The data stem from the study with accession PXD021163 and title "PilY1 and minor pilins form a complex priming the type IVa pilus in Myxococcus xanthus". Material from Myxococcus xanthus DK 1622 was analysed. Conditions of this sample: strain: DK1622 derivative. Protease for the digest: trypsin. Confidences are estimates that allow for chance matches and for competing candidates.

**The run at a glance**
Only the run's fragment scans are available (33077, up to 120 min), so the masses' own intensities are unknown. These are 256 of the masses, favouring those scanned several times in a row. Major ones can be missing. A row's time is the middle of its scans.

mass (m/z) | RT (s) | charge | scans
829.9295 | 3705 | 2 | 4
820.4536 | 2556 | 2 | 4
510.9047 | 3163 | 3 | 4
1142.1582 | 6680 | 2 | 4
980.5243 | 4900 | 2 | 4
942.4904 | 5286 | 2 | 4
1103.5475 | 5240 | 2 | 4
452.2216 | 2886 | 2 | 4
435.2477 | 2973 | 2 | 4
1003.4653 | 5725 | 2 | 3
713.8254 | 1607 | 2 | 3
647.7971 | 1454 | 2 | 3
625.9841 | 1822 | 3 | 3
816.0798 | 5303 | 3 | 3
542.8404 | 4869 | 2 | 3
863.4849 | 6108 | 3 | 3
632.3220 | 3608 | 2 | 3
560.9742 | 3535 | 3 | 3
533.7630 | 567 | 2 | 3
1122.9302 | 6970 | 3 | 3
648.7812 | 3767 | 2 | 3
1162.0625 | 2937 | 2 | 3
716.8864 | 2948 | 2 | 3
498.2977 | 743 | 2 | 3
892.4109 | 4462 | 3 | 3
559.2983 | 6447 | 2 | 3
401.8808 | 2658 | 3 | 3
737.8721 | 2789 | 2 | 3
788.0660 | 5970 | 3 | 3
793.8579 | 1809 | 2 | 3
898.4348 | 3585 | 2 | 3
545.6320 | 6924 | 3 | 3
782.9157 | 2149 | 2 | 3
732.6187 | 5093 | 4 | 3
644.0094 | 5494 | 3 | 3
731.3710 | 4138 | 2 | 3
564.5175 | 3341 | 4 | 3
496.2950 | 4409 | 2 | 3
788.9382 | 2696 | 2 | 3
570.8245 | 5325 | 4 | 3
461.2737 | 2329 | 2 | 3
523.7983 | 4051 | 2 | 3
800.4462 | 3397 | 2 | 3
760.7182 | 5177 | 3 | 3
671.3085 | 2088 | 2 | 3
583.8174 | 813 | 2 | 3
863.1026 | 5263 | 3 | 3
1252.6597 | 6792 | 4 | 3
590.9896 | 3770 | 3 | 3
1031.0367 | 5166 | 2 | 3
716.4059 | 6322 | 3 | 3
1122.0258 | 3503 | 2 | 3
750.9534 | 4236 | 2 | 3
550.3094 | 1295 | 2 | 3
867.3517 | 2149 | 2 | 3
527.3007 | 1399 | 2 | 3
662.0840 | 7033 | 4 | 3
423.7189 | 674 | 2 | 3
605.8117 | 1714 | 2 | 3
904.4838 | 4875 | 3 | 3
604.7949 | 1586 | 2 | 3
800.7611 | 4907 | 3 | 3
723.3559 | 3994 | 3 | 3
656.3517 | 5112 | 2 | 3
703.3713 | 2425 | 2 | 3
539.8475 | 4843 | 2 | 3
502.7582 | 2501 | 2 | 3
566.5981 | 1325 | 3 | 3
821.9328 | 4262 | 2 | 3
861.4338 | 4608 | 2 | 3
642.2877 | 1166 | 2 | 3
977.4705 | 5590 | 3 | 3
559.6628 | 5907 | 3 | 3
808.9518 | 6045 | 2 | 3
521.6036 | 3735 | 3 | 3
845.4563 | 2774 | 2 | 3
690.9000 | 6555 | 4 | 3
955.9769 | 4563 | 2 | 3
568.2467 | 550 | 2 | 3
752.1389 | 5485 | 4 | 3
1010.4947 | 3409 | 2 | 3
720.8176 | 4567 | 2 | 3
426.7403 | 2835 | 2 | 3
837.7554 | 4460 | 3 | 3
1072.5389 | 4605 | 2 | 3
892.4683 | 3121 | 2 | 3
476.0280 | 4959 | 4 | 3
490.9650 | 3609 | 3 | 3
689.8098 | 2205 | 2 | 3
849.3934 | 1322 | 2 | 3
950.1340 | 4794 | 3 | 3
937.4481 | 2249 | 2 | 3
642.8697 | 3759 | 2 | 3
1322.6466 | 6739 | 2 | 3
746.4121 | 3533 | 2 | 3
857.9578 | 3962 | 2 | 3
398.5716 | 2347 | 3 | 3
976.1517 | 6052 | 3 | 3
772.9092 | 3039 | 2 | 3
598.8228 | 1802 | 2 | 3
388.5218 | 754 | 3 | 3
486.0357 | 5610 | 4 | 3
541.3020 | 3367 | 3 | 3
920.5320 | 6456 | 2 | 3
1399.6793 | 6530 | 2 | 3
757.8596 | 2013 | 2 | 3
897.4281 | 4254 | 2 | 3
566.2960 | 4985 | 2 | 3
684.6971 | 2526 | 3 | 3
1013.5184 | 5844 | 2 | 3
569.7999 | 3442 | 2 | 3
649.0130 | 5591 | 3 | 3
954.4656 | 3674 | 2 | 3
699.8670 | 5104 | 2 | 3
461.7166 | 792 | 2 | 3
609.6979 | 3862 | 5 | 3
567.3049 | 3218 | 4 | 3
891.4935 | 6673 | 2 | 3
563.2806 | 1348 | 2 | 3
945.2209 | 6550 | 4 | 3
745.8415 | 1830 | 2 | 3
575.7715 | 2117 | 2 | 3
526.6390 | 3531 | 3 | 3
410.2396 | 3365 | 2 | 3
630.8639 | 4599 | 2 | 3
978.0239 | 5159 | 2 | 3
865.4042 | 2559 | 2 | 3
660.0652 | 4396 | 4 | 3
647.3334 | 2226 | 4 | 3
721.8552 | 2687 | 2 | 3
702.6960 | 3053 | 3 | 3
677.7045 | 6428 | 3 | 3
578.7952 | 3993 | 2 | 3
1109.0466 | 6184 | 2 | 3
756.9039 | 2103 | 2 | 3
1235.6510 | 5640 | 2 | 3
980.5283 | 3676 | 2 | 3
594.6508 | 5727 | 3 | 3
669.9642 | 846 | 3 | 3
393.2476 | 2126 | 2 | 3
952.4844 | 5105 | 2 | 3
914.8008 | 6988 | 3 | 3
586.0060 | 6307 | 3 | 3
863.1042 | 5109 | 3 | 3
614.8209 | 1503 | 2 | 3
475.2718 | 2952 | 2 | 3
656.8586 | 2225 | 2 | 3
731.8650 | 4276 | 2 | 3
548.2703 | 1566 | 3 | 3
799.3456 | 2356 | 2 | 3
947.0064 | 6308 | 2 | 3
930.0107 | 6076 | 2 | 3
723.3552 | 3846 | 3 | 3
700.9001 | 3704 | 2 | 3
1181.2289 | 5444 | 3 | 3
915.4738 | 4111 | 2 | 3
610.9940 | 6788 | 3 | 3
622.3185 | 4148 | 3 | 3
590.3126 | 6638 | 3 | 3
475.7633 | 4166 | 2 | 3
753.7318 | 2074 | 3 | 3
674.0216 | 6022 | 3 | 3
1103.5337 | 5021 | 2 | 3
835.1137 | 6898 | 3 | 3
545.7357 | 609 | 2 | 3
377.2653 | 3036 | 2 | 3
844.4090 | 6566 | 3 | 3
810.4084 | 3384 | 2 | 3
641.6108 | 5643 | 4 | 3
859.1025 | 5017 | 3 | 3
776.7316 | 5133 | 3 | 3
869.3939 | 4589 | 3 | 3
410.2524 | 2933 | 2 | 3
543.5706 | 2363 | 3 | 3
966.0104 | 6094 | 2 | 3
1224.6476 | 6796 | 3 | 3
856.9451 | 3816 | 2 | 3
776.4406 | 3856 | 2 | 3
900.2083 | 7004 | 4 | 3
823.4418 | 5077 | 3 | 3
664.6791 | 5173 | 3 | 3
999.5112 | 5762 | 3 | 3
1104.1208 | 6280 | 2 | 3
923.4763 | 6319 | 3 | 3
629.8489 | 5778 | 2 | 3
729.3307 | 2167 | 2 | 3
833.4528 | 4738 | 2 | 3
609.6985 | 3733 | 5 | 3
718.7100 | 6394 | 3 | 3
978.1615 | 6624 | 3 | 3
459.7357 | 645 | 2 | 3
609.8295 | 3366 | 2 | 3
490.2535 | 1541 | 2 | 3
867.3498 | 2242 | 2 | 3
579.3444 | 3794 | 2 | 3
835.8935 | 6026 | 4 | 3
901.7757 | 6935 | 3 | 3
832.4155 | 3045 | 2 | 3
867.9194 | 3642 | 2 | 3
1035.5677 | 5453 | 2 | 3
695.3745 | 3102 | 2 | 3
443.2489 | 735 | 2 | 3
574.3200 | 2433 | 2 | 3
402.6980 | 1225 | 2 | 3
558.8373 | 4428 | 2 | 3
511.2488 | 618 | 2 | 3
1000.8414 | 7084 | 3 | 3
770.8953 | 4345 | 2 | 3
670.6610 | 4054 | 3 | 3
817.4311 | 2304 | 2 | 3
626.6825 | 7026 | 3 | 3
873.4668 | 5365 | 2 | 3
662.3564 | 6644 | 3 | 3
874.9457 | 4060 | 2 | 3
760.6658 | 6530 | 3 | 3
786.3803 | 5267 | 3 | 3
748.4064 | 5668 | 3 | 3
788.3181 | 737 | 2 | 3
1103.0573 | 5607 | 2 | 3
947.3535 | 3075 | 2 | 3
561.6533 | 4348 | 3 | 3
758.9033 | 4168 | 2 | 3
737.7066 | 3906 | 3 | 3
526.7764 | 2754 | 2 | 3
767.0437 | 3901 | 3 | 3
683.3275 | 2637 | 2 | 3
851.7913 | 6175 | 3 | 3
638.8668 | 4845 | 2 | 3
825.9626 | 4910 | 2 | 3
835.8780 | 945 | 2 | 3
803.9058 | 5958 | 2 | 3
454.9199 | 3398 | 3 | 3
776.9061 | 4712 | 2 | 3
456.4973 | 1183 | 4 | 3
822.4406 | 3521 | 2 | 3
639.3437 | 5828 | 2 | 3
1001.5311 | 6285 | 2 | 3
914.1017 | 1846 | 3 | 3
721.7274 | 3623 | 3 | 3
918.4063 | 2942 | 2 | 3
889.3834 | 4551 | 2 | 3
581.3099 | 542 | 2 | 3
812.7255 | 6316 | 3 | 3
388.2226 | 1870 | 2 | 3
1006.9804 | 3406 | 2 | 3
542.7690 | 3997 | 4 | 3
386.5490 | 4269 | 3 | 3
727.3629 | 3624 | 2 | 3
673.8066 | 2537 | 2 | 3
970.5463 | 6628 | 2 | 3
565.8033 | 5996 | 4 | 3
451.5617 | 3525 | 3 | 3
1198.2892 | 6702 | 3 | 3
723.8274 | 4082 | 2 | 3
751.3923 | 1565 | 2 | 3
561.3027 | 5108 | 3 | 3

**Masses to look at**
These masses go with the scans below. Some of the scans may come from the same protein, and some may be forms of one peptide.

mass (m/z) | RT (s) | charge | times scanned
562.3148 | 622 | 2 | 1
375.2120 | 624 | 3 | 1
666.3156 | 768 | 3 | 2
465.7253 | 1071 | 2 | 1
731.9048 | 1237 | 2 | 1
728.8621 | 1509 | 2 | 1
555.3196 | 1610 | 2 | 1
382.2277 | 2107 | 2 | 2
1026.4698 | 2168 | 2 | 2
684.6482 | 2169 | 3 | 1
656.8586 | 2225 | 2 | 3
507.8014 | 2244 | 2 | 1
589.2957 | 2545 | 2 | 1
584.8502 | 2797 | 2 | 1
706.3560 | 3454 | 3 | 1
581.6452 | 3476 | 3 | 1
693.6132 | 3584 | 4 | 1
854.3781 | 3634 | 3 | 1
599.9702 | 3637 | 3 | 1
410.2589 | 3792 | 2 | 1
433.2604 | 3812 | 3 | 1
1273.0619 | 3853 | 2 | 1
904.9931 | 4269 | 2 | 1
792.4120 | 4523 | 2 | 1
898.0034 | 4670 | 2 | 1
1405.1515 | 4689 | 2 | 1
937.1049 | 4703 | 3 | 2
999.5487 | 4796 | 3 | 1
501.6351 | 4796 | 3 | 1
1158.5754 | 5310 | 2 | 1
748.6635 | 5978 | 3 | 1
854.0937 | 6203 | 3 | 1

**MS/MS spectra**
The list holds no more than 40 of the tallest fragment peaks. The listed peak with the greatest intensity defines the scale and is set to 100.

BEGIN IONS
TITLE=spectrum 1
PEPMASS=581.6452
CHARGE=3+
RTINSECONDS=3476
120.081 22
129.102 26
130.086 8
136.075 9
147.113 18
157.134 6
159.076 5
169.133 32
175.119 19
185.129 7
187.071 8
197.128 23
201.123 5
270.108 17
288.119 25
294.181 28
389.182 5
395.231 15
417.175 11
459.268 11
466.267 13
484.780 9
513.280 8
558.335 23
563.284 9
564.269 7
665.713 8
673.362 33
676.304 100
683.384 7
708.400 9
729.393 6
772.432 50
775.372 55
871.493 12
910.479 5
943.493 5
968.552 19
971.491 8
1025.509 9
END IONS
Sequences that fit: {"RFEAGDVPVVDVNVAR": "99%"}
Annotation:
120.081: Imm-F
169.133: internal VP-CO
175.119: y1
197.128: internal VP
459.268: y4
484.780: y9++
558.335: y5
673.362: y6
676.304: b6
772.432: y7
775.372: b7
871.493: y8
943.493: a9
968.552: y9
971.491: b9

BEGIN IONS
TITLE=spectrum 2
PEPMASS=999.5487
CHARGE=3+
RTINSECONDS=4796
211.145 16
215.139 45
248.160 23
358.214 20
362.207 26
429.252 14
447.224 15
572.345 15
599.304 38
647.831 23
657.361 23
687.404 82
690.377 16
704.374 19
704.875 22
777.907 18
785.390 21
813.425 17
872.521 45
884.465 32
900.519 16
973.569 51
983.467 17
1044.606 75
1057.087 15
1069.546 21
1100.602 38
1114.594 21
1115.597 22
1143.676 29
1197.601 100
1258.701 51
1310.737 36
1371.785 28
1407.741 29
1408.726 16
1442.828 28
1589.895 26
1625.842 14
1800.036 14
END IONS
Sequences that fit: {"TLFASAGHVGQQPIFALDVATGKPTQLTK": "99%"}
Annotation:
211.145: internal PI
215.139: b2
248.160: y2
358.214: internal PIF
362.207: b3
429.252: internal PIFA
447.224: internal FALD
572.345: y11++
599.304: b12++
647.831: b13++
657.361: internal PIFALD
687.404: y6
704.374: b14++
704.875: b14++ isotope
777.907: b15++
785.390: b8
813.425: b16++
872.521: y8
884.465: b9
900.519: y17++
973.569: y9
1044.606: y10
1057.087: y20++
1069.546: b11
1143.676: y11
1197.601: b12
1258.701: y12
1371.785: y13
1407.741: b14
1442.828: y14
1589.895: y15
1625.842: b16
1800.036: y17

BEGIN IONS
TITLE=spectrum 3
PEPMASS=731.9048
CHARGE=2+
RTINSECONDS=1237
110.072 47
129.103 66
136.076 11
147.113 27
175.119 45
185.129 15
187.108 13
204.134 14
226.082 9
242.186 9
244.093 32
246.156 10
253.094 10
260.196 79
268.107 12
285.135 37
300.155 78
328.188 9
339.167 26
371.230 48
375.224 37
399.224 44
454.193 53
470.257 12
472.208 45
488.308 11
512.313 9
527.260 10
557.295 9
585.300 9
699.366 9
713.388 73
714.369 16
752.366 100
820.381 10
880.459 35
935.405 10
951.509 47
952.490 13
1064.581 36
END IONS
Sequences that fit: {"LADVLAKPQAHDGK": "99%"}
Annotation:
110.072: Imm-H
129.103: y1-H2O
147.113: y1
185.129: b2
187.108: y2-NH3
204.134: y2
253.094: internal HD
300.155: b3
328.188: internal DVL
371.230: a4
399.224: b4
512.313: b5
527.260: y5
752.366: y7
880.459: y8
951.509: y9
1064.581: y10

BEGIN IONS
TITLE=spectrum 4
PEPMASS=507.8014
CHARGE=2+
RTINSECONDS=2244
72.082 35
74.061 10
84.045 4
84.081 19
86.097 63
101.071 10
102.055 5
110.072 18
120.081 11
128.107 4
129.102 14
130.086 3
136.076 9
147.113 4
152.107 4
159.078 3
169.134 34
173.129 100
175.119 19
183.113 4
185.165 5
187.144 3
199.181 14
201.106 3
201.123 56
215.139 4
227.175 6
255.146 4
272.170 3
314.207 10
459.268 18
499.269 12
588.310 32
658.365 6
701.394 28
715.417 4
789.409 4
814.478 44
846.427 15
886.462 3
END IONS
Sequences that fit: {"TVLLEGQVR": "99%"}
Annotation:
72.082: Imm-V
74.061: a1
84.045: Imm-E-H2O
86.097: Imm-L/I
101.071: Imm-Q
102.055: Imm-E
173.129: a2
175.119: y1
183.113: b2-H2O
199.181: internal LL-CO
201.123: b2
227.175: internal LL
314.207: b3
459.268: y4
588.310: y5
701.394: y6
814.478: y7

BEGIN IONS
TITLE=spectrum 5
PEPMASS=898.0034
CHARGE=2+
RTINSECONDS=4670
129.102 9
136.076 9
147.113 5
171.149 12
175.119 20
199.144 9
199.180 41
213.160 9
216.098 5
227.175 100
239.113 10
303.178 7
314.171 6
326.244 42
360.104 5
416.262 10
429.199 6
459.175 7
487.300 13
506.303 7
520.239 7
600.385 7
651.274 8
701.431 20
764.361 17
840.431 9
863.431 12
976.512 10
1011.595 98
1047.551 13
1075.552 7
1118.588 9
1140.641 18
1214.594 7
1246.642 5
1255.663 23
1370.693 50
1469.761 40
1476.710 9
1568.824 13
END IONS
Sequences that fit: {"ILVVDDEPNVTLALQR": "99%"}
Annotation:
171.149: internal VV-CO
175.119: y1
199.144: internal VV
199.180: a2
213.160: internal LV
227.175: b2
303.178: y2
314.171: internal VVD
326.244: b3
360.104: internal DDE
416.262: y3
429.199: internal VVDD
459.175: internal VDDE
487.300: y4
506.303: y9++
600.385: y5
701.431: y6
1011.595: y9
1140.641: y10
1255.663: y11
1370.693: y12
1469.761: y13
1568.824: y14

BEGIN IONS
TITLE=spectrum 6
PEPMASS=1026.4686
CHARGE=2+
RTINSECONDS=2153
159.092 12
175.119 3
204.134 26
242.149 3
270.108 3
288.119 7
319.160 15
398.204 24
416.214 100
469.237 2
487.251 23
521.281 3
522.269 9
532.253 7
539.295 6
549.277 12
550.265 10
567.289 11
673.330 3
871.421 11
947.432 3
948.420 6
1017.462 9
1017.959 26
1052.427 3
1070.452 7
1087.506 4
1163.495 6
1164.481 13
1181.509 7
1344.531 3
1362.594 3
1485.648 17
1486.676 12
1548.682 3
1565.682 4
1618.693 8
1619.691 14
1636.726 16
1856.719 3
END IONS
Sequences that fit: {"QLTSHPDADSEPTWAPDGK": "99%"}
Annotation:
159.092: Imm-W
204.134: y2
242.149: b2
270.108: internal PDG
319.160: y3
398.204: y4-H2O
416.214: y4
469.237: y5-H2O
487.251: y5
539.295: a5
549.277: b5-H2O
550.265: b5-NH3
567.289: b5
673.330: y6
1017.462: parent-H2O++
1017.959: parent-NH3++
1087.506: y10
1163.495: b11-H2O
1164.481: b11-NH3
1181.509: b11
1485.648: y14
1565.682: b14
1619.691: b15-NH3
1636.726: b15

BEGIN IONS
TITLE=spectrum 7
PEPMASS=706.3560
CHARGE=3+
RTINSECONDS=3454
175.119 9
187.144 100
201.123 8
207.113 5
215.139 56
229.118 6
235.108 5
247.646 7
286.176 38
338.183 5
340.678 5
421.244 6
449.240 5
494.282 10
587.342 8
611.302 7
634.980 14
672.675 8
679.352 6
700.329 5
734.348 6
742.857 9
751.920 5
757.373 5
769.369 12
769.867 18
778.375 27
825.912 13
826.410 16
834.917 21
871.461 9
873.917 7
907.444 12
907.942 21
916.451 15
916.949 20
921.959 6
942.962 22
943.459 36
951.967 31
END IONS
Sequences that fit: {"TLAYLAMSRPGFEADRYR": "99%"}
Annotation:
175.119: y1
187.144: a2
207.113: internal AY-CO
215.139: b2
235.108: internal AY
247.646: y3++
286.176: b3
338.183: y2
340.678: y5++
421.244: a4
449.240: b4
494.282: y3
611.302: y15+++
634.980: y16+++
672.675: y17+++
734.348: y12-NH3++
742.857: y12++
769.369: y13-H2O++
769.867: y13-NH3++
778.375: y13++
825.912: y14-H2O++
826.410: y14-NH3++
834.917: y14++
907.444: y15-H2O++
907.942: y15-NH3++
916.451: y15++
916.949: y15++ isotope
942.962: y16-H2O++
943.459: y16-NH3++
951.967: y16++

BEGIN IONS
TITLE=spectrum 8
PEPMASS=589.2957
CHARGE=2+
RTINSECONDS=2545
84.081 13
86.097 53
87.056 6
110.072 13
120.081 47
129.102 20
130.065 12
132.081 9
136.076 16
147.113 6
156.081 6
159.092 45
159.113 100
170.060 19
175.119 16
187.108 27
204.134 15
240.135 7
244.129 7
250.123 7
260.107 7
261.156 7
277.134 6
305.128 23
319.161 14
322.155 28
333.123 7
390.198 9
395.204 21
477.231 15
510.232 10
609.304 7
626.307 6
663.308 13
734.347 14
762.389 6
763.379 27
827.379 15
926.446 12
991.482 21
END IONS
Sequences that fit: {"SVGSLAWSADGK": "99%"}
Annotation:
84.081: Imm-K-NH3
86.097: Imm-L/I
129.102: y1-H2O
147.113: y1
159.092: Imm-W
159.113: a2
187.108: b2
204.134: y2
244.129: b3
319.161: y3
390.198: y4
477.231: y5
663.308: y6
734.347: y7
991.482: y10

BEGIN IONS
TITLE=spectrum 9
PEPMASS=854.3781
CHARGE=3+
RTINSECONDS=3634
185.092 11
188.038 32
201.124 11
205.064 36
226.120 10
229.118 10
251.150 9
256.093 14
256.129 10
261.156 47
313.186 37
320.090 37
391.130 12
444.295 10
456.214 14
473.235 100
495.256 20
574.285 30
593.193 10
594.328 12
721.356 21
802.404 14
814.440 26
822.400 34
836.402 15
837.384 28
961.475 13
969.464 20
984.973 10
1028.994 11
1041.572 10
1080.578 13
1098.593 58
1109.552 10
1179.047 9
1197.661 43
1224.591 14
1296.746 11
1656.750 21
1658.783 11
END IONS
Sequences that fit: {"GM(+15.99)DADSPSKPFGGAEEFTFTPDNK": "90%"}
Annotation:
185.092: internal SP
205.064: b2
256.093: b3-CH4SO
261.156: y2
313.186: internal PSK
320.090: b3
391.130: b4
456.214: y4-NH3
473.235: y4
574.285: y5
593.193: b6
721.356: y6
822.400: y7
969.464: y8
984.973: y18++
1179.047: y22++
1656.750: y15

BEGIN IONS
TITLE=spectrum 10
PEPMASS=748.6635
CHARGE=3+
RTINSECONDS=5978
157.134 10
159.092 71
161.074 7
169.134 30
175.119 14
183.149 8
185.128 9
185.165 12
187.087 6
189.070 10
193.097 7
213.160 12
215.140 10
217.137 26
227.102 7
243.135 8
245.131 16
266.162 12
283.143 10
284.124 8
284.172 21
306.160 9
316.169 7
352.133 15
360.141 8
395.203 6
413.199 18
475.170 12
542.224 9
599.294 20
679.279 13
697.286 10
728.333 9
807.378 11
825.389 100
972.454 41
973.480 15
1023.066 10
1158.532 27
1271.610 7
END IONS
Sequences that fit: {"MGYFDTEELWFPEWEHK": "99%"}
Annotation:
159.092: Imm-W
161.074: a2
189.070: b2
215.140: internal EL-CO
227.102: internal PE
243.135: internal EL
245.131: internal FP
266.162: y2-H2O
284.172: y2
352.133: b3
360.141: internal TEE
395.203: y3-H2O
413.199: y6++
475.170: internal DTEE
542.224: internal PEWE
599.294: y4
679.279: internal PEWEH
728.333: y5
807.378: y6-H2O
825.389: y6
972.454: y7
1158.532: y8
1271.610: y9

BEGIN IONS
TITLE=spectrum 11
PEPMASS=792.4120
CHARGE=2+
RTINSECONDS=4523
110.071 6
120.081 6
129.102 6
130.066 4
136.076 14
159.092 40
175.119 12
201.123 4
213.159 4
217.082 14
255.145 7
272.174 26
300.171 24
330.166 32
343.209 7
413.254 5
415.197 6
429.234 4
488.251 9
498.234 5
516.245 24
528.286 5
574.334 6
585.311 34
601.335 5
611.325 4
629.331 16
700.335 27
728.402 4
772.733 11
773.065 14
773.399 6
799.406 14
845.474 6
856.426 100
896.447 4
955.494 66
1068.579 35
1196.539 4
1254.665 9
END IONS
Sequences that fit: {"TDLWLVGVDGNAAPR": "99%"}
Annotation:
159.092: Imm-W
175.119: y1
213.159: internal LV
217.082: b2
255.145: y2-NH3
272.174: y2
300.171: internal LW
330.166: b3
343.209: y3
413.254: internal LWL
415.197: internal DLW
488.251: a4
498.234: b4-H2O
516.245: b4
528.286: y5
585.311: y6
601.335: a5
611.325: b5-H2O
629.331: b5
700.335: y7
728.402: b6
799.406: y8
856.426: y9
955.494: y10
1068.579: y11
1254.665: y12

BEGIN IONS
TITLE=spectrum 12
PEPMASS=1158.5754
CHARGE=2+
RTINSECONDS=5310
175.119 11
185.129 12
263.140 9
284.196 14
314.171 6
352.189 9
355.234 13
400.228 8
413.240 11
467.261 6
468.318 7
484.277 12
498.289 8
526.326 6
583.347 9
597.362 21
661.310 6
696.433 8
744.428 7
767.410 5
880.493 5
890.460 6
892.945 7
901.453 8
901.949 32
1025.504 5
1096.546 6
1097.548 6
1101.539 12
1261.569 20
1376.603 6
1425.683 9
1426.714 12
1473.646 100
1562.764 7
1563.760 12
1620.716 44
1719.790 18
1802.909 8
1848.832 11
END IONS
Sequences that fit: {"LAVALEVFPDC(+57.02)PTLEC(+57.02)TPQR": "99%"}
Annotation:
175.119: y1
185.129: b2
284.196: b3
314.171: internal ALE
355.234: b4
400.228: y3
413.240: internal VALE
468.318: b5
597.362: b6
661.310: y5
696.433: b7
1101.539: y9
1261.569: y10
1376.603: y11
1473.646: y12
1620.716: y13
1719.790: y14
1848.832: y15

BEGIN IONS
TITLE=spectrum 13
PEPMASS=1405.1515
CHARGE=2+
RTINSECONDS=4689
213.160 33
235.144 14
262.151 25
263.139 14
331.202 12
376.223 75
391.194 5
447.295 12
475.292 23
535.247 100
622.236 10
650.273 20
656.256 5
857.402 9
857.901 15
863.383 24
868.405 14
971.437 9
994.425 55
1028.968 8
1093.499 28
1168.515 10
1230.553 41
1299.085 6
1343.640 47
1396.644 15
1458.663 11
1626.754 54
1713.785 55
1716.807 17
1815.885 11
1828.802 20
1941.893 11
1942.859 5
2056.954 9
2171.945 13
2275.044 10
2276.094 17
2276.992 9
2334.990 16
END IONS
Sequences that fit: {"IVYVYDDLDSPADLHVMNVDGSESR": "50%", "LVYVYDDLDSPADLHVMNVDGSESR": "50%"}
Annotation, taking the likeliest candidate:
213.160: b2
235.144: internal VY-CO
262.151: y2
263.139: internal VY
376.223: b3
391.194: y3
447.295: a4
475.292: b4
535.247: y5
650.273: y6
857.402: y16++
857.901: y16++ isotope
863.383: y8
868.405: b7
994.425: y9
1028.968: y19++
1093.499: y10
1230.553: y11
1299.085: y23++
1343.640: y12
1396.644: parent-NH3++
1458.663: y13
1626.754: y15
1713.785: y16
1716.807: b15
1815.885: b16
1828.802: y17
1941.893: y18
2171.945: y20
2275.044: b20
2334.990: y21

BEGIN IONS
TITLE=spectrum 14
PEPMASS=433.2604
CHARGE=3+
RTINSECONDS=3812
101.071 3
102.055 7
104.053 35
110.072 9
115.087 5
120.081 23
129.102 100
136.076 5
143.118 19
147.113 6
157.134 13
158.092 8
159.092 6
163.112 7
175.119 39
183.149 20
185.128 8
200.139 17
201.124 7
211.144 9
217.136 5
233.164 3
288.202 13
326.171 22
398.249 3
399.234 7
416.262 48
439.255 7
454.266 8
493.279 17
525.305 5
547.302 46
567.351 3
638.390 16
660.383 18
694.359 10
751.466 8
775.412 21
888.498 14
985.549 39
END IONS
Sequences that fit: {"IAKPLDLMQLR": "99%"}
Annotation:
101.071: Imm-Q
104.053: Imm-M
157.134: a2
158.092: y1-NH3
175.119: y1
183.149: internal PL-CO
185.128: b2
200.139: internal AK
211.144: internal PL
288.202: y2
326.171: internal PLD
398.249: y3-H2O
399.234: y3-NH3
416.262: y3
439.255: internal PLDL
454.266: internal KPLD
493.279: y8++
547.302: y4
638.390: b6
660.383: y5
751.466: b7
775.412: y6
888.498: y7
985.549: y8

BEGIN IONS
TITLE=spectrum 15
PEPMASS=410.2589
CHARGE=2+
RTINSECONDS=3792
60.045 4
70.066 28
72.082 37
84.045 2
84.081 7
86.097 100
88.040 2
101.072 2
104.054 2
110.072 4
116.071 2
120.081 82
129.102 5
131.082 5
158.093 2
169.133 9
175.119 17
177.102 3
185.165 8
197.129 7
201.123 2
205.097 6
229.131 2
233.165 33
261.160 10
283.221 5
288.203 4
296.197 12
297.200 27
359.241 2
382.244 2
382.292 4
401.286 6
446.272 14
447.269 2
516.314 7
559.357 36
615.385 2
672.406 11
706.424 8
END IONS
Sequences that fit: {"LFLSLAR": "99%"}
Annotation:
60.045: Imm-S
86.097: Imm-L/I
120.081: Imm-F
158.093: y1-NH3
175.119: y1
201.123: internal LS
229.131: y2-NH3
233.165: a2
261.160: b2
359.241: y3
446.272: y4
559.357: y5
706.424: y6

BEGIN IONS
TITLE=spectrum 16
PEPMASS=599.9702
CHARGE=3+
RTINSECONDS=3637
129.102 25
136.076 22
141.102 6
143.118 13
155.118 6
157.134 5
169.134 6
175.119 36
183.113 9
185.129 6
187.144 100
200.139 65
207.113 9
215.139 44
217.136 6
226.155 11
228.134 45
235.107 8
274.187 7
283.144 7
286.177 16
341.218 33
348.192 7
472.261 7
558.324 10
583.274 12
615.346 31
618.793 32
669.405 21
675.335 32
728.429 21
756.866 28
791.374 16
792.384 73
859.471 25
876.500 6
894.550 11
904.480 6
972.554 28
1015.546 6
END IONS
Against scan 7, the neutral mass is about 319.16 Da lighter. The peaks in common include scan 7's b2, b3 and y1. Moved by the same mass, divided by the ion's charge: that scan's y12++ to 583.274 (y10++ here), y13++ to 618.793 (y11++ here), y14++ to 675.335 (y12++ here), y15++ to 756.866 (y13++ here), y16++ to 792.384 (y14++ here).
Sequences that fit: {"TLAYLAMSRPGFEADR": "90%"}
Annotation:
136.076: Imm-Y
157.134: internal LA-CO
175.119: y1
185.129: internal LA
187.144: a2
207.113: internal AY-CO
215.139: b2
235.107: internal AY
286.177: b3
348.192: internal LAY
583.274: y10++
615.346: b6-H2O
618.793: y11++
675.335: y12++
756.866: y13++
791.374: y7
792.384: y14++

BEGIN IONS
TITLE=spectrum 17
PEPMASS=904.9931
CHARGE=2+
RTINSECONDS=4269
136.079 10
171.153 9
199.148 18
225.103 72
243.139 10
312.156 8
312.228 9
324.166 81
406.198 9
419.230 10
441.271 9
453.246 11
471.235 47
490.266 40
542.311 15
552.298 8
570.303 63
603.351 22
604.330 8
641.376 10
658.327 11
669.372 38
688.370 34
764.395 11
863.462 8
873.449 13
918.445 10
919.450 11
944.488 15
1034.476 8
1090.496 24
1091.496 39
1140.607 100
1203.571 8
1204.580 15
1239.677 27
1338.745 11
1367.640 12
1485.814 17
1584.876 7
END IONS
Sequences that fit: {"SHVFVVPVAGGAPVDVMK": "90%"}
Annotation:
312.156: internal PVD
324.166: b3
453.246: internal PVAGGA
471.235: b4
542.311: a5
552.298: b5-H2O
570.303: b5
641.376: a6
669.372: b6
688.370: y6
873.449: y9
944.488: y10
1140.607: y12
1239.677: y13
1338.745: y14
1485.814: y15
1584.876: y16
Probable co-eluting peptide: VVLEYIGDGQEMANLR/2 at m/z 903.96, with b3 312.228, b4 441.271, b5 604.330, y8 918.445, y10 1090.496, y11 1203.571

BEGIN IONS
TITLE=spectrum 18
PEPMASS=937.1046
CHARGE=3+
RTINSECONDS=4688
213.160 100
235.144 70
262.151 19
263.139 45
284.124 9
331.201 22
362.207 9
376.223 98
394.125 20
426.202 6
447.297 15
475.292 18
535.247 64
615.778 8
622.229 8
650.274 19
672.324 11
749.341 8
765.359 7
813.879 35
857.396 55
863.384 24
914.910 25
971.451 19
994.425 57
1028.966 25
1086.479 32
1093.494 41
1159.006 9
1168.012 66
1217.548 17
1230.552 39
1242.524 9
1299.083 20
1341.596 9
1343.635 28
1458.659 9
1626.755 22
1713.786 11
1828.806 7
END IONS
Sequences that fit: {"IVYVYDDLDSPADLHVMNVDGSESR": "50%", "LVYVYDDLDSPADLHVMNVDGSESR": "50%"}
Annotation, taking the likeliest candidate:
213.160: b2
235.144: internal VY-CO
262.151: y2
263.139: internal VY
284.124: internal PAD
362.207: internal VYV
376.223: b3
394.125: internal YDD
426.202: internal YVY
447.297: a4
475.292: b4
535.247: y5
615.778: y11++
650.274: y6
672.324: y12++
749.341: y7
765.359: y14++
813.879: y15++
857.396: y16++
863.384: y8
914.910: y17++
971.451: y18++
994.425: y9
1028.966: y19++
1086.479: y20++
1093.494: y10
1159.006: y21-H2O++
1168.012: y21++
1217.548: y22++
1230.552: y11
1299.083: y23++
1343.635: y12
1458.659: y13
1626.755: y15
1713.786: y16
1828.806: y17

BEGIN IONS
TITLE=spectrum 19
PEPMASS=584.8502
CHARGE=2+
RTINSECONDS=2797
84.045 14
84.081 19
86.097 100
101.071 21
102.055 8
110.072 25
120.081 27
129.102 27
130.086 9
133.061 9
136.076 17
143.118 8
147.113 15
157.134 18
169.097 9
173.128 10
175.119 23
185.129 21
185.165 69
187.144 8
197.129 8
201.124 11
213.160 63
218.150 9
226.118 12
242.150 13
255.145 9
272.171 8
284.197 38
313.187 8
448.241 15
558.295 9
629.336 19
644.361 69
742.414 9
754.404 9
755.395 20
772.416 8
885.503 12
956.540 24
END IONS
Sequences that fit: {"VLALQPVTEAK": "99%"}
Annotation:
84.045: Imm-E-H2O
84.081: Imm-K-NH3
86.097: Imm-L/I
101.071: Imm-Q
102.055: Imm-E
129.102: y1-H2O
130.086: y1-NH3
147.113: y1
157.134: internal LA-CO
185.129: internal LA
185.165: a2
197.129: internal PV
201.124: y2-NH3
213.160: b2
218.150: y2
226.118: internal QP
242.150: internal LQ
284.197: b3
313.187: internal ALQ
448.241: y4
644.361: y6
754.404: y7-H2O
755.395: y7-NH3
772.416: y7
885.503: y8
956.540: y9

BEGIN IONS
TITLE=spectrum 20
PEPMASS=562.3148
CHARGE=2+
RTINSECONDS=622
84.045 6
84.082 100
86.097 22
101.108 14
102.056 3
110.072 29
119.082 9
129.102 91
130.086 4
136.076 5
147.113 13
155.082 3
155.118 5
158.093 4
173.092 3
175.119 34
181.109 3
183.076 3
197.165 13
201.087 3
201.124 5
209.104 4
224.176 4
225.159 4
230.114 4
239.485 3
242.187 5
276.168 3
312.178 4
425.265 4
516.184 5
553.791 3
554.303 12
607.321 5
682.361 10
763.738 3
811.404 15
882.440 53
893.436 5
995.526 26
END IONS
Sequences that fit: {"KLAEQELHR": "99%"}
Annotation:
84.045: Imm-E-H2O
84.082: Imm-K-NH3
86.097: Imm-L/I
101.108: a1
102.056: Imm-E
110.072: Imm-H
158.093: y1-NH3
173.092: internal AE-CO
175.119: y1
183.076: internal AE-H2O
201.087: internal AE
224.176: b2-H2O
225.159: b2-NH3
242.187: b2
312.178: y2
425.265: y3
554.303: y4
682.361: y5
811.404: y6
882.440: y7
995.526: y8

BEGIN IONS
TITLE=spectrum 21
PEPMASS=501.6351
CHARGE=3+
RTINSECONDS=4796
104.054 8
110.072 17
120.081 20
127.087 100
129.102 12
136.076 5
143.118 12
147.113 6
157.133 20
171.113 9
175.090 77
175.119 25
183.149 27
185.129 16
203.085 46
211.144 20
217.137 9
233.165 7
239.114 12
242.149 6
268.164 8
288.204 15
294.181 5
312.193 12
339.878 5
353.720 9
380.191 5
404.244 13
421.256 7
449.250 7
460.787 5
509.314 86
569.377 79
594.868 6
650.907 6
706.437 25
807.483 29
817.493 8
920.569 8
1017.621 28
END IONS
Sequences that fit: {"AMLGLPLTHPLAIR": "99%"}
Annotation:
104.054: Imm-M
110.072: Imm-H
143.118: internal LG-CO
157.133: internal LA-CO
171.113: internal LG
175.090: a2
175.119: y1
183.149: internal LP-CO
185.129: internal LA
203.085: b2
211.144: internal LP
239.114: internal TH
268.164: internal GLP
288.204: y2
294.181: internal PLT-H2O
312.193: internal PLT
353.720: y6++
404.244: y7++
449.250: internal PLTH
460.787: y8++
509.314: y9++
569.377: y5
650.907: y12++
706.437: y6
807.483: y7
920.569: y8
1017.621: y9

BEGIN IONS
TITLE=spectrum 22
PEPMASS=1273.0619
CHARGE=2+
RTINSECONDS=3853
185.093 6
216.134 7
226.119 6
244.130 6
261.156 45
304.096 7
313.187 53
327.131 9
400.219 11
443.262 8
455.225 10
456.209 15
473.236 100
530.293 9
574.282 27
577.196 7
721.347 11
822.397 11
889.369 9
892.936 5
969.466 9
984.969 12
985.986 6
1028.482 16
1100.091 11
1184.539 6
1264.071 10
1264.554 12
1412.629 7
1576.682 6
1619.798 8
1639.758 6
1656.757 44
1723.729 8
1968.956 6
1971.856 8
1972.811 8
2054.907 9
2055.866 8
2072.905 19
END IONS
Compared with scan 9, the neutral mass is about 16.00 Da lighter. Shared peaks include that scan's y2, y4, y5, y6, y7, y8, y15 and y18++. Shifted by that mass: scan 9's b3 to 304.096, b6 to 577.196.
Sequences that fit: {"GMDADSPSKPFGGAEEFTFTPDNK": "99%"}
Annotation:
185.093: internal SP
216.134: internal SK
244.130: y2-NH3
261.156: y2
304.096: b3
313.187: internal PSK
327.131: internal PDN
400.219: internal SPSK
455.225: y4-H2O
456.209: y4-NH3
473.236: y4
574.282: y5
577.196: b6
721.347: y6
822.397: y7
889.369: b9
892.936: y16++
969.466: y8
984.969: y18++
1028.482: y19++
1264.071: parent-H2O++
1264.554: parent-NH3++
1412.629: y13
1656.757: y15
1723.729: b17
1968.956: y18
1971.856: b19
2054.907: b20-H2O
2055.866: b20-NH3
2072.905: b20

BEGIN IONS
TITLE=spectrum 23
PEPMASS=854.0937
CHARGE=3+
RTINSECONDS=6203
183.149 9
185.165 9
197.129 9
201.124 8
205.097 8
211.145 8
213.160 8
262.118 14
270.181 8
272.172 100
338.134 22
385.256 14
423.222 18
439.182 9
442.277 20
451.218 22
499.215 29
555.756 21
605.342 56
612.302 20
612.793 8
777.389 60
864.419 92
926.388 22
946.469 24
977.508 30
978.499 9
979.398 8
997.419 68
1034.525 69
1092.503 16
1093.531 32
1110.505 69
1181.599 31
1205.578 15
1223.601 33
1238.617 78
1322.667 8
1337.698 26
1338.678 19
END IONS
Sequences that fit: {"PTGPGGADSGEALLVGFGLSGDYGPLR": "90%"}
Annotation:
183.149: internal PL-CO
185.165: internal LV-CO
201.124: internal LS
205.097: internal GF
211.145: internal PL
213.160: internal LV
262.118: internal GFG
270.181: internal LVG
385.256: y3
442.277: y4
605.342: y5
777.389: y7
864.419: y8
926.388: b11
977.508: y9
979.398: b12-H2O
997.419: b12
1034.525: y10
1092.503: b13-H2O
1110.505: b13
1181.599: y11
1205.578: b14-H2O
1223.601: b14
1238.617: y12
1322.667: b15
1337.698: y13

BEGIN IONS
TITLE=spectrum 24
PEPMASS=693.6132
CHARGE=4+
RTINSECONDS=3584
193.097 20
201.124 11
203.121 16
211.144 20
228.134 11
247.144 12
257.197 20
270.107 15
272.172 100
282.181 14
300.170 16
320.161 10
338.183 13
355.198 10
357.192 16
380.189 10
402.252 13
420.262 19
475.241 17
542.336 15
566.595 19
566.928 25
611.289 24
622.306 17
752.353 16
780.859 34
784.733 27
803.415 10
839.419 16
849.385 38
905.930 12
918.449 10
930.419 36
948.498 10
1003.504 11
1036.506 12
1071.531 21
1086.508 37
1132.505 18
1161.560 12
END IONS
Sequences that fit: {"KKYPLAFLIHGGPQGSFGNHFHYR": "50%", "KKYPLAFIIHGGPQGSFGNHFHYR": "50%"}
Annotation, taking the likeliest candidate:
211.144: internal PL
257.197: b2
282.181: internal PLA
338.183: y2
380.189: y5++
402.252: b3-H2O
420.262: b3
475.241: y3
542.336: internal PLAFL
566.595: y15+++
566.928: y15+++ isotope
611.289: y10++
622.306: y4
752.353: y13++
780.859: y14++
784.733: y21+++
849.385: y15++
905.930: y16++
1071.531: y19++

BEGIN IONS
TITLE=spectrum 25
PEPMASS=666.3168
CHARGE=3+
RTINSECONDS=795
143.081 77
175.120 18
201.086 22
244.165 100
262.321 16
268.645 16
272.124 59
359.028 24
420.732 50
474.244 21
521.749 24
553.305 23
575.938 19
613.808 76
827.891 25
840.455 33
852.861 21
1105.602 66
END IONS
Sequences that fit: {"AAEADC(+57.02)HHPPAPQAQTAPK": "90%"}
Annotation:
143.081: b2
201.086: internal AE
244.165: y2
272.124: b3
420.732: y8++
553.305: y11++
575.938: y16+++
827.891: y15++
840.455: y8
1105.602: y11

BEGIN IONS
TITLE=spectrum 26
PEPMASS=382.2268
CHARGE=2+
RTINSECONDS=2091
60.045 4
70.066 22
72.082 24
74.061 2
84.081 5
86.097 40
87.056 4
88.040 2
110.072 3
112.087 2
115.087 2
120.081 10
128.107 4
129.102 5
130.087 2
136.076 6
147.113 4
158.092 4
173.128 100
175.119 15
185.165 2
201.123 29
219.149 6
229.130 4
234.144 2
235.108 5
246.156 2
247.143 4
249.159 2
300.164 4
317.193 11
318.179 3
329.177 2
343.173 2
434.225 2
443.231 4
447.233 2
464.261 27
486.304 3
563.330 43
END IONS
Sequences that fit: {"SIVFAAR": "99%"}
Annotation:
60.045: a1
72.082: Imm-V
86.097: Imm-L/I
112.087: Imm-R-NH3
120.081: Imm-F
158.092: y1-NH3
173.128: a2
175.119: y1
201.123: b2
219.149: internal VF-CO
229.130: y2-NH3
246.156: y2
247.143: internal VF
300.164: y3-NH3
317.193: y3
318.179: internal VFA
447.233: y4-NH3
464.261: y4
563.330: y5

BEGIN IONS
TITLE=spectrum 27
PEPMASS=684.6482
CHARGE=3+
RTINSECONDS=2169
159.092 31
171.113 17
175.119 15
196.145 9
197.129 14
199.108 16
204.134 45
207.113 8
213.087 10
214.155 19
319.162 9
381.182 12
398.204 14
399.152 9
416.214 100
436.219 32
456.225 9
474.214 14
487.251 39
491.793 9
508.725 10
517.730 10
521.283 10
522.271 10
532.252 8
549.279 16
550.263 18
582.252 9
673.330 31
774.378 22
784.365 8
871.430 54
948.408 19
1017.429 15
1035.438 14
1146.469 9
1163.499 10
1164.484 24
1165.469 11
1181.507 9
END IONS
The same neutral mass as scan 6, in a different charge state and at about the same time. Shared peaks include scan 6's b11, y2, y3, y4, y5 and y6.
Sequences that fit: {"QLTSHPDADSEPTWAPDGK": "90%"}
Annotation:
159.092: Imm-W
171.113: internal PT-CO
199.108: internal PT
204.134: y2
213.087: internal PD
214.155: a2
319.162: y3
381.182: b7-H2O++
398.204: y4-H2O
399.152: internal PDAD
416.214: y4
436.219: y8++
456.225: internal PTWA
474.214: b9-H2O++
487.251: y5
517.730: b10-H2O++
549.279: b5-H2O
550.263: b5-NH3
582.252: b11-H2O++
673.330: y6
774.378: y7
871.430: y8
948.408: b9-NH3
1035.438: b10-NH3
1163.499: b11-H2O
1164.484: b11-NH3
1181.507: b11

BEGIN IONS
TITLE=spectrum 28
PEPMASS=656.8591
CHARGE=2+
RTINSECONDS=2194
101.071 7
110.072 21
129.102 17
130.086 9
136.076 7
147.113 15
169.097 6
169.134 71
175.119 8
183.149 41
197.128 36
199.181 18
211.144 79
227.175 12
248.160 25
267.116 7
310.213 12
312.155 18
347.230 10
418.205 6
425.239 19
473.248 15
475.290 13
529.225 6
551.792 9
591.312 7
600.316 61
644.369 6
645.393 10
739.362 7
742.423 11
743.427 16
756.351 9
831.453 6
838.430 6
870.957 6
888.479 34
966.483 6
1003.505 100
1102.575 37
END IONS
Sequences that fit: {"LPVDGGEAVQVTK": "99%"}
Annotation:
101.071: Imm-Q
129.102: y1-H2O
130.086: y1-NH3
147.113: y1
169.134: internal PV-CO
183.149: a2
197.128: internal PV
211.144: b2
248.160: y2
310.213: b3
312.155: internal PVD
347.230: y3
425.239: b4
475.290: y4
551.792: y11++
591.312: y12-H2O++
600.316: y12++
645.393: y6
739.362: b8
831.453: y8
838.430: b9
888.479: y9
966.483: b10
1003.505: y10
1102.575: y11

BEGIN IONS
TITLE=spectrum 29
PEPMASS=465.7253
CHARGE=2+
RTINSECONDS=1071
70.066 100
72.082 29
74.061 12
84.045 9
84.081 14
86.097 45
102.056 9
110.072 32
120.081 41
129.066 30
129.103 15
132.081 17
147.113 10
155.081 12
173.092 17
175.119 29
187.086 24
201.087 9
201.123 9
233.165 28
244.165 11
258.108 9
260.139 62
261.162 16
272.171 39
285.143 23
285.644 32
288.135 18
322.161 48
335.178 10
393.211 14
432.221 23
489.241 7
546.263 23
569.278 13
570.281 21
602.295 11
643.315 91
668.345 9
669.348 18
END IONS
Sequences that fit: {"TWPGGQER": "99%"}
Annotation:
70.066: Imm-P
74.061: a1
84.045: Imm-E-H2O
102.056: Imm-E
155.081: internal PG
175.119: y1
258.108: internal QE
260.139: a2
288.135: b2
322.161: y6++
432.221: y3
489.241: y4
546.263: y5
643.315: y6

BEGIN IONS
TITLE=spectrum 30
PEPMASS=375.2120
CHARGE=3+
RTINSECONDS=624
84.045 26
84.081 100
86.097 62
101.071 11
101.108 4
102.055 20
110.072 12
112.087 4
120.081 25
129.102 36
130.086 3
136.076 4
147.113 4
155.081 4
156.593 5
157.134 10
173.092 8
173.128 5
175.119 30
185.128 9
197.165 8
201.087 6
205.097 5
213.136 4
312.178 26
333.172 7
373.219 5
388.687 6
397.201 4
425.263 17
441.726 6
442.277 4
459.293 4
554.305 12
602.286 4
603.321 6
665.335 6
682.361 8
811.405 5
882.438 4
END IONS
The same neutral mass as scan 20, in a different charge state and at about the same time. Recurring here: that scan's y1, y2, y3, y4, y5, y6 and y7.
Sequences that fit: {"KLAEQELHR": "99%"}
Annotation:
84.045: Imm-E-H2O
84.081: Imm-K-NH3
86.097: Imm-L/I
101.071: Imm-Q
101.108: a1
102.055: Imm-E
110.072: Imm-H
112.087: Imm-R-NH3
156.593: y2++
157.134: internal LA-CO
173.092: internal AE-CO
175.119: y1
185.128: internal LA
201.087: internal AE
213.136: y3++
312.178: y2
333.172: y5-NH3++
397.201: y6-H2O++
425.263: y3
441.726: y7++
554.305: y4
665.335: y5-NH3
682.361: y5
811.405: y6
882.438: y7

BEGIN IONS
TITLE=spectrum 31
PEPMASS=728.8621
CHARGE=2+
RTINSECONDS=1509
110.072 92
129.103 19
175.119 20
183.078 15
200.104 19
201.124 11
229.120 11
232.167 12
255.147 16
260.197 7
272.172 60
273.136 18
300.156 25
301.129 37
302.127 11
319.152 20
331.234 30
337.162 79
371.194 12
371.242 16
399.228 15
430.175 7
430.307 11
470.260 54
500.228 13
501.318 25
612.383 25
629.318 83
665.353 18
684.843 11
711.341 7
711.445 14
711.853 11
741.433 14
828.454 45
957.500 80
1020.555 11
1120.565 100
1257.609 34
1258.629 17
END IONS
Sequences that fit: {"AQHYESEGAIVPR": "99%"}
Annotation:
110.072: Imm-H
175.119: y1
183.078: b2-NH3
200.104: b2
255.147: y2-NH3
272.172: y2
273.136: internal HY-CO
301.129: internal HY
319.152: b3-H2O
337.162: b3
371.194: internal EGAI
371.242: y3
430.175: internal HYE
500.228: b4
612.383: y6
629.318: y11++
684.843: y12-NH3++
741.433: y7
828.454: y8
957.500: y9
1120.565: y10
1257.609: y11

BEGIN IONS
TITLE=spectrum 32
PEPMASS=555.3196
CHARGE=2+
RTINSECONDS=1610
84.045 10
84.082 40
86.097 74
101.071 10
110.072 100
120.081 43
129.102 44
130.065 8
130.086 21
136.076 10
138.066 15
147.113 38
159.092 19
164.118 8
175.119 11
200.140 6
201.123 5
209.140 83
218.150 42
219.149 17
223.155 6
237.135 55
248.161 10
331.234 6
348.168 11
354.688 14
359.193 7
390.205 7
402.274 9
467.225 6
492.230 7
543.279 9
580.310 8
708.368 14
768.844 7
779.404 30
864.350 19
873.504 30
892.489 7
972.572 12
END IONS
Sequences that fit: {"HVETLQAIAK": "99%"}
Annotation:
84.045: Imm-E-H2O
84.082: Imm-K-NH3
86.097: Imm-L/I
101.071: Imm-Q
110.072: Imm-H
129.102: y1-H2O
130.086: y1-NH3
147.113: y1
200.140: y2-H2O
201.123: y2-NH3
209.140: a2
218.150: y2
237.135: b2
331.234: y3
348.168: b3-H2O
354.688: b6++
390.205: b7++
402.274: y4
467.225: b4
580.310: b5
708.368: b6
779.404: b7
873.504: y8
892.489: b8
972.572: y9

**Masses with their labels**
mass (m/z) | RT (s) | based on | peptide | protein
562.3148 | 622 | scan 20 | KLAEQELHR | histidine kinase (Q1DDT1)
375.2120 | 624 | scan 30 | KLAEQELHR | histidine kinase (Q1DDT1)
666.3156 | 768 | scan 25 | AAEADC(+57.02)HHPPAPQAQTAPK | DUF4920 domain-containing protein (Q1DCB1)
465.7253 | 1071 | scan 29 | TWPGGQER | Peptidase, S9C (Acylaminoacyl-peptidase) subfamily (Q1CY03)
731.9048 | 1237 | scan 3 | LADVLAKPQAHDGK | DUF4920 domain-containing protein (Q1DCB1)
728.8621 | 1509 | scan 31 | AQHYESEGAIVPR | DUF4920 domain-containing protein (Q1DCB1)
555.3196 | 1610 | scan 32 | HVETLQAIAK | NADP oxidoreductase, coenzyme F420-dependent (Q1DAE6)
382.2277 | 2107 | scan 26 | SIVFAAR | Peptidase, S9C (Acylaminoacyl-peptidase) subfamily (Q1CY03)
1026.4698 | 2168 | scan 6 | QLTSHPDADSEPTWAPDGK | Peptidase, S9C (Acylaminoacyl-peptidase) subfamily (Q1CY03)
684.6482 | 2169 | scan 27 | QLTSHPDADSEPTWAPDGK | Peptidase, S9C (Acylaminoacyl-peptidase) subfamily (Q1CY03)
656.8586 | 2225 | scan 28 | LPVDGGEAVQVTK | Peptidase, S9C (Acylaminoacyl-peptidase) subfamily (Q1CY03)
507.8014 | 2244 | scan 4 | TVLLEGQVR | DUF4920 domain-containing protein (Q1DCB1)
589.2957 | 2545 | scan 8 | SVGSLAWSADGK | Peptidase, S9C (Acylaminoacyl-peptidase) subfamily (Q1CY03)
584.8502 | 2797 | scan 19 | VLALQPVTEAK | Cobalt-zinc-cadmium resistance protein (Q1DDM7)
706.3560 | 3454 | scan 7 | TLAYLAMSRPGFEADRYR | Peptidase, S9C (Acylaminoacyl-peptidase) subfamily (Q1CY03)
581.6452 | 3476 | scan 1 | RFEAGDVPVVDVNVAR | Cobalt-zinc-cadmium resistance protein (Q1DDM7)
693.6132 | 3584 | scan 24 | KKYPLAFLIHGGPQGSFGNHFHYR (I or L uncertain) | Peptidase, S9C (Acylaminoacyl-peptidase) subfamily (Q1CY03)
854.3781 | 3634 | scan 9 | GM(+15.99)DADSPSKPFGGAEEFTFTPDNK | Peptidase, S9C (Acylaminoacyl-peptidase) subfamily (Q1CY03)
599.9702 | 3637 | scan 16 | TLAYLAMSRPGFEADR | Peptidase, S9C (Acylaminoacyl-peptidase) subfamily (Q1CY03)
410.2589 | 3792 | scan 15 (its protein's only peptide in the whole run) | LFLSLAR | Tetratricopeptide repeat protein (Q1DGA8) (rests on one peptide)
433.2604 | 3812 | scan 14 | IAKPLDLMQLR | histidine kinase (Q1DDT1)
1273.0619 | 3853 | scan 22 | GMDADSPSKPFGGAEEFTFTPDNK | Peptidase, S9C (Acylaminoacyl-peptidase) subfamily (Q1CY03)
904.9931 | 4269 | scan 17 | SHVFVVPVAGGAPVDVMK | Peptidase, S9C (Acylaminoacyl-peptidase) subfamily (Q1CY03)
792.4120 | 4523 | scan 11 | TDLWLVGVDGNAAPR | Peptidase, S9C (Acylaminoacyl-peptidase) subfamily (Q1CY03)
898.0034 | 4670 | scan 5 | ILVVDDEPNVTLALQR | histidine kinase (Q1DDT1)
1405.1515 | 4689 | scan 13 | IVYVYDDLDSPADLHVMNVDGSESR (I or L uncertain) | Peptidase, S9C (Acylaminoacyl-peptidase) subfamily (Q1CY03)
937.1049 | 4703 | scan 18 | IVYVYDDLDSPADLHVMNVDGSESR (I or L uncertain) | Peptidase, S9C (Acylaminoacyl-peptidase) subfamily (Q1CY03)
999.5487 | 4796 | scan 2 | TLFASAGHVGQQPIFALDVATGKPTQLTK | Peptidase, S9C (Acylaminoacyl-peptidase) subfamily (Q1CY03)
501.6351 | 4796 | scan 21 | AMLGLPLTHPLAIR | Cobalt-zinc-cadmium resistance protein (Q1DDM7)
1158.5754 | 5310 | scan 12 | LAVALEVFPDC(+57.02)PTLEC(+57.02)TPQR | Peptidase, S9C (Acylaminoacyl-peptidase) subfamily (Q1CY03)
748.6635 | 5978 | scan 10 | MGYFDTEELWFPEWEHK | Peptidase, S9C (Acylaminoacyl-peptidase) subfamily (Q1CY03)
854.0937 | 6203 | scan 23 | PTGPGGADSGEALLVGFGLSGDYGPLR | TonB-dependent receptor (Q1DEY6)

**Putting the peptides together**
- Scans 1, 19 and 21: 3 peptides of Cobalt-zinc-cadmium resistance protein (MXAN_0985, Q1DDM7). These scans cover residues 176-191, 217-230 and 235-245 of its 420 residues.
- Scans 2, 6, 7, 8, 9, 10, 11, 12, 13, 16, 17, 18, 22, 24, 26, 27, 28 and 29: 15 peptides of Peptidase, S9C (Acylaminoacyl-peptidase) subfamily (MXAN_6601, Q1CY03). These scans cover residues 114-147, 164-176, 193-212, 243-291, 338-355, 360-367, 376-416, 431-455, 500-523 and 623-639 of its 730 residues.
- Scans 3, 4, 25 and 31: 4 peptides of DUF4920 domain-containing protein (MXAN_1455, Q1DCB1). These scans cover residues 65-83, 107-129 and 188-200 of its 220 residues.
- Scans 5, 14, 20 and 30: 3 peptides of histidine kinase (MXAN_0931, Q1DDT1). These scans cover residues 270-278, 658-673 and 756-766 of its 777 residues.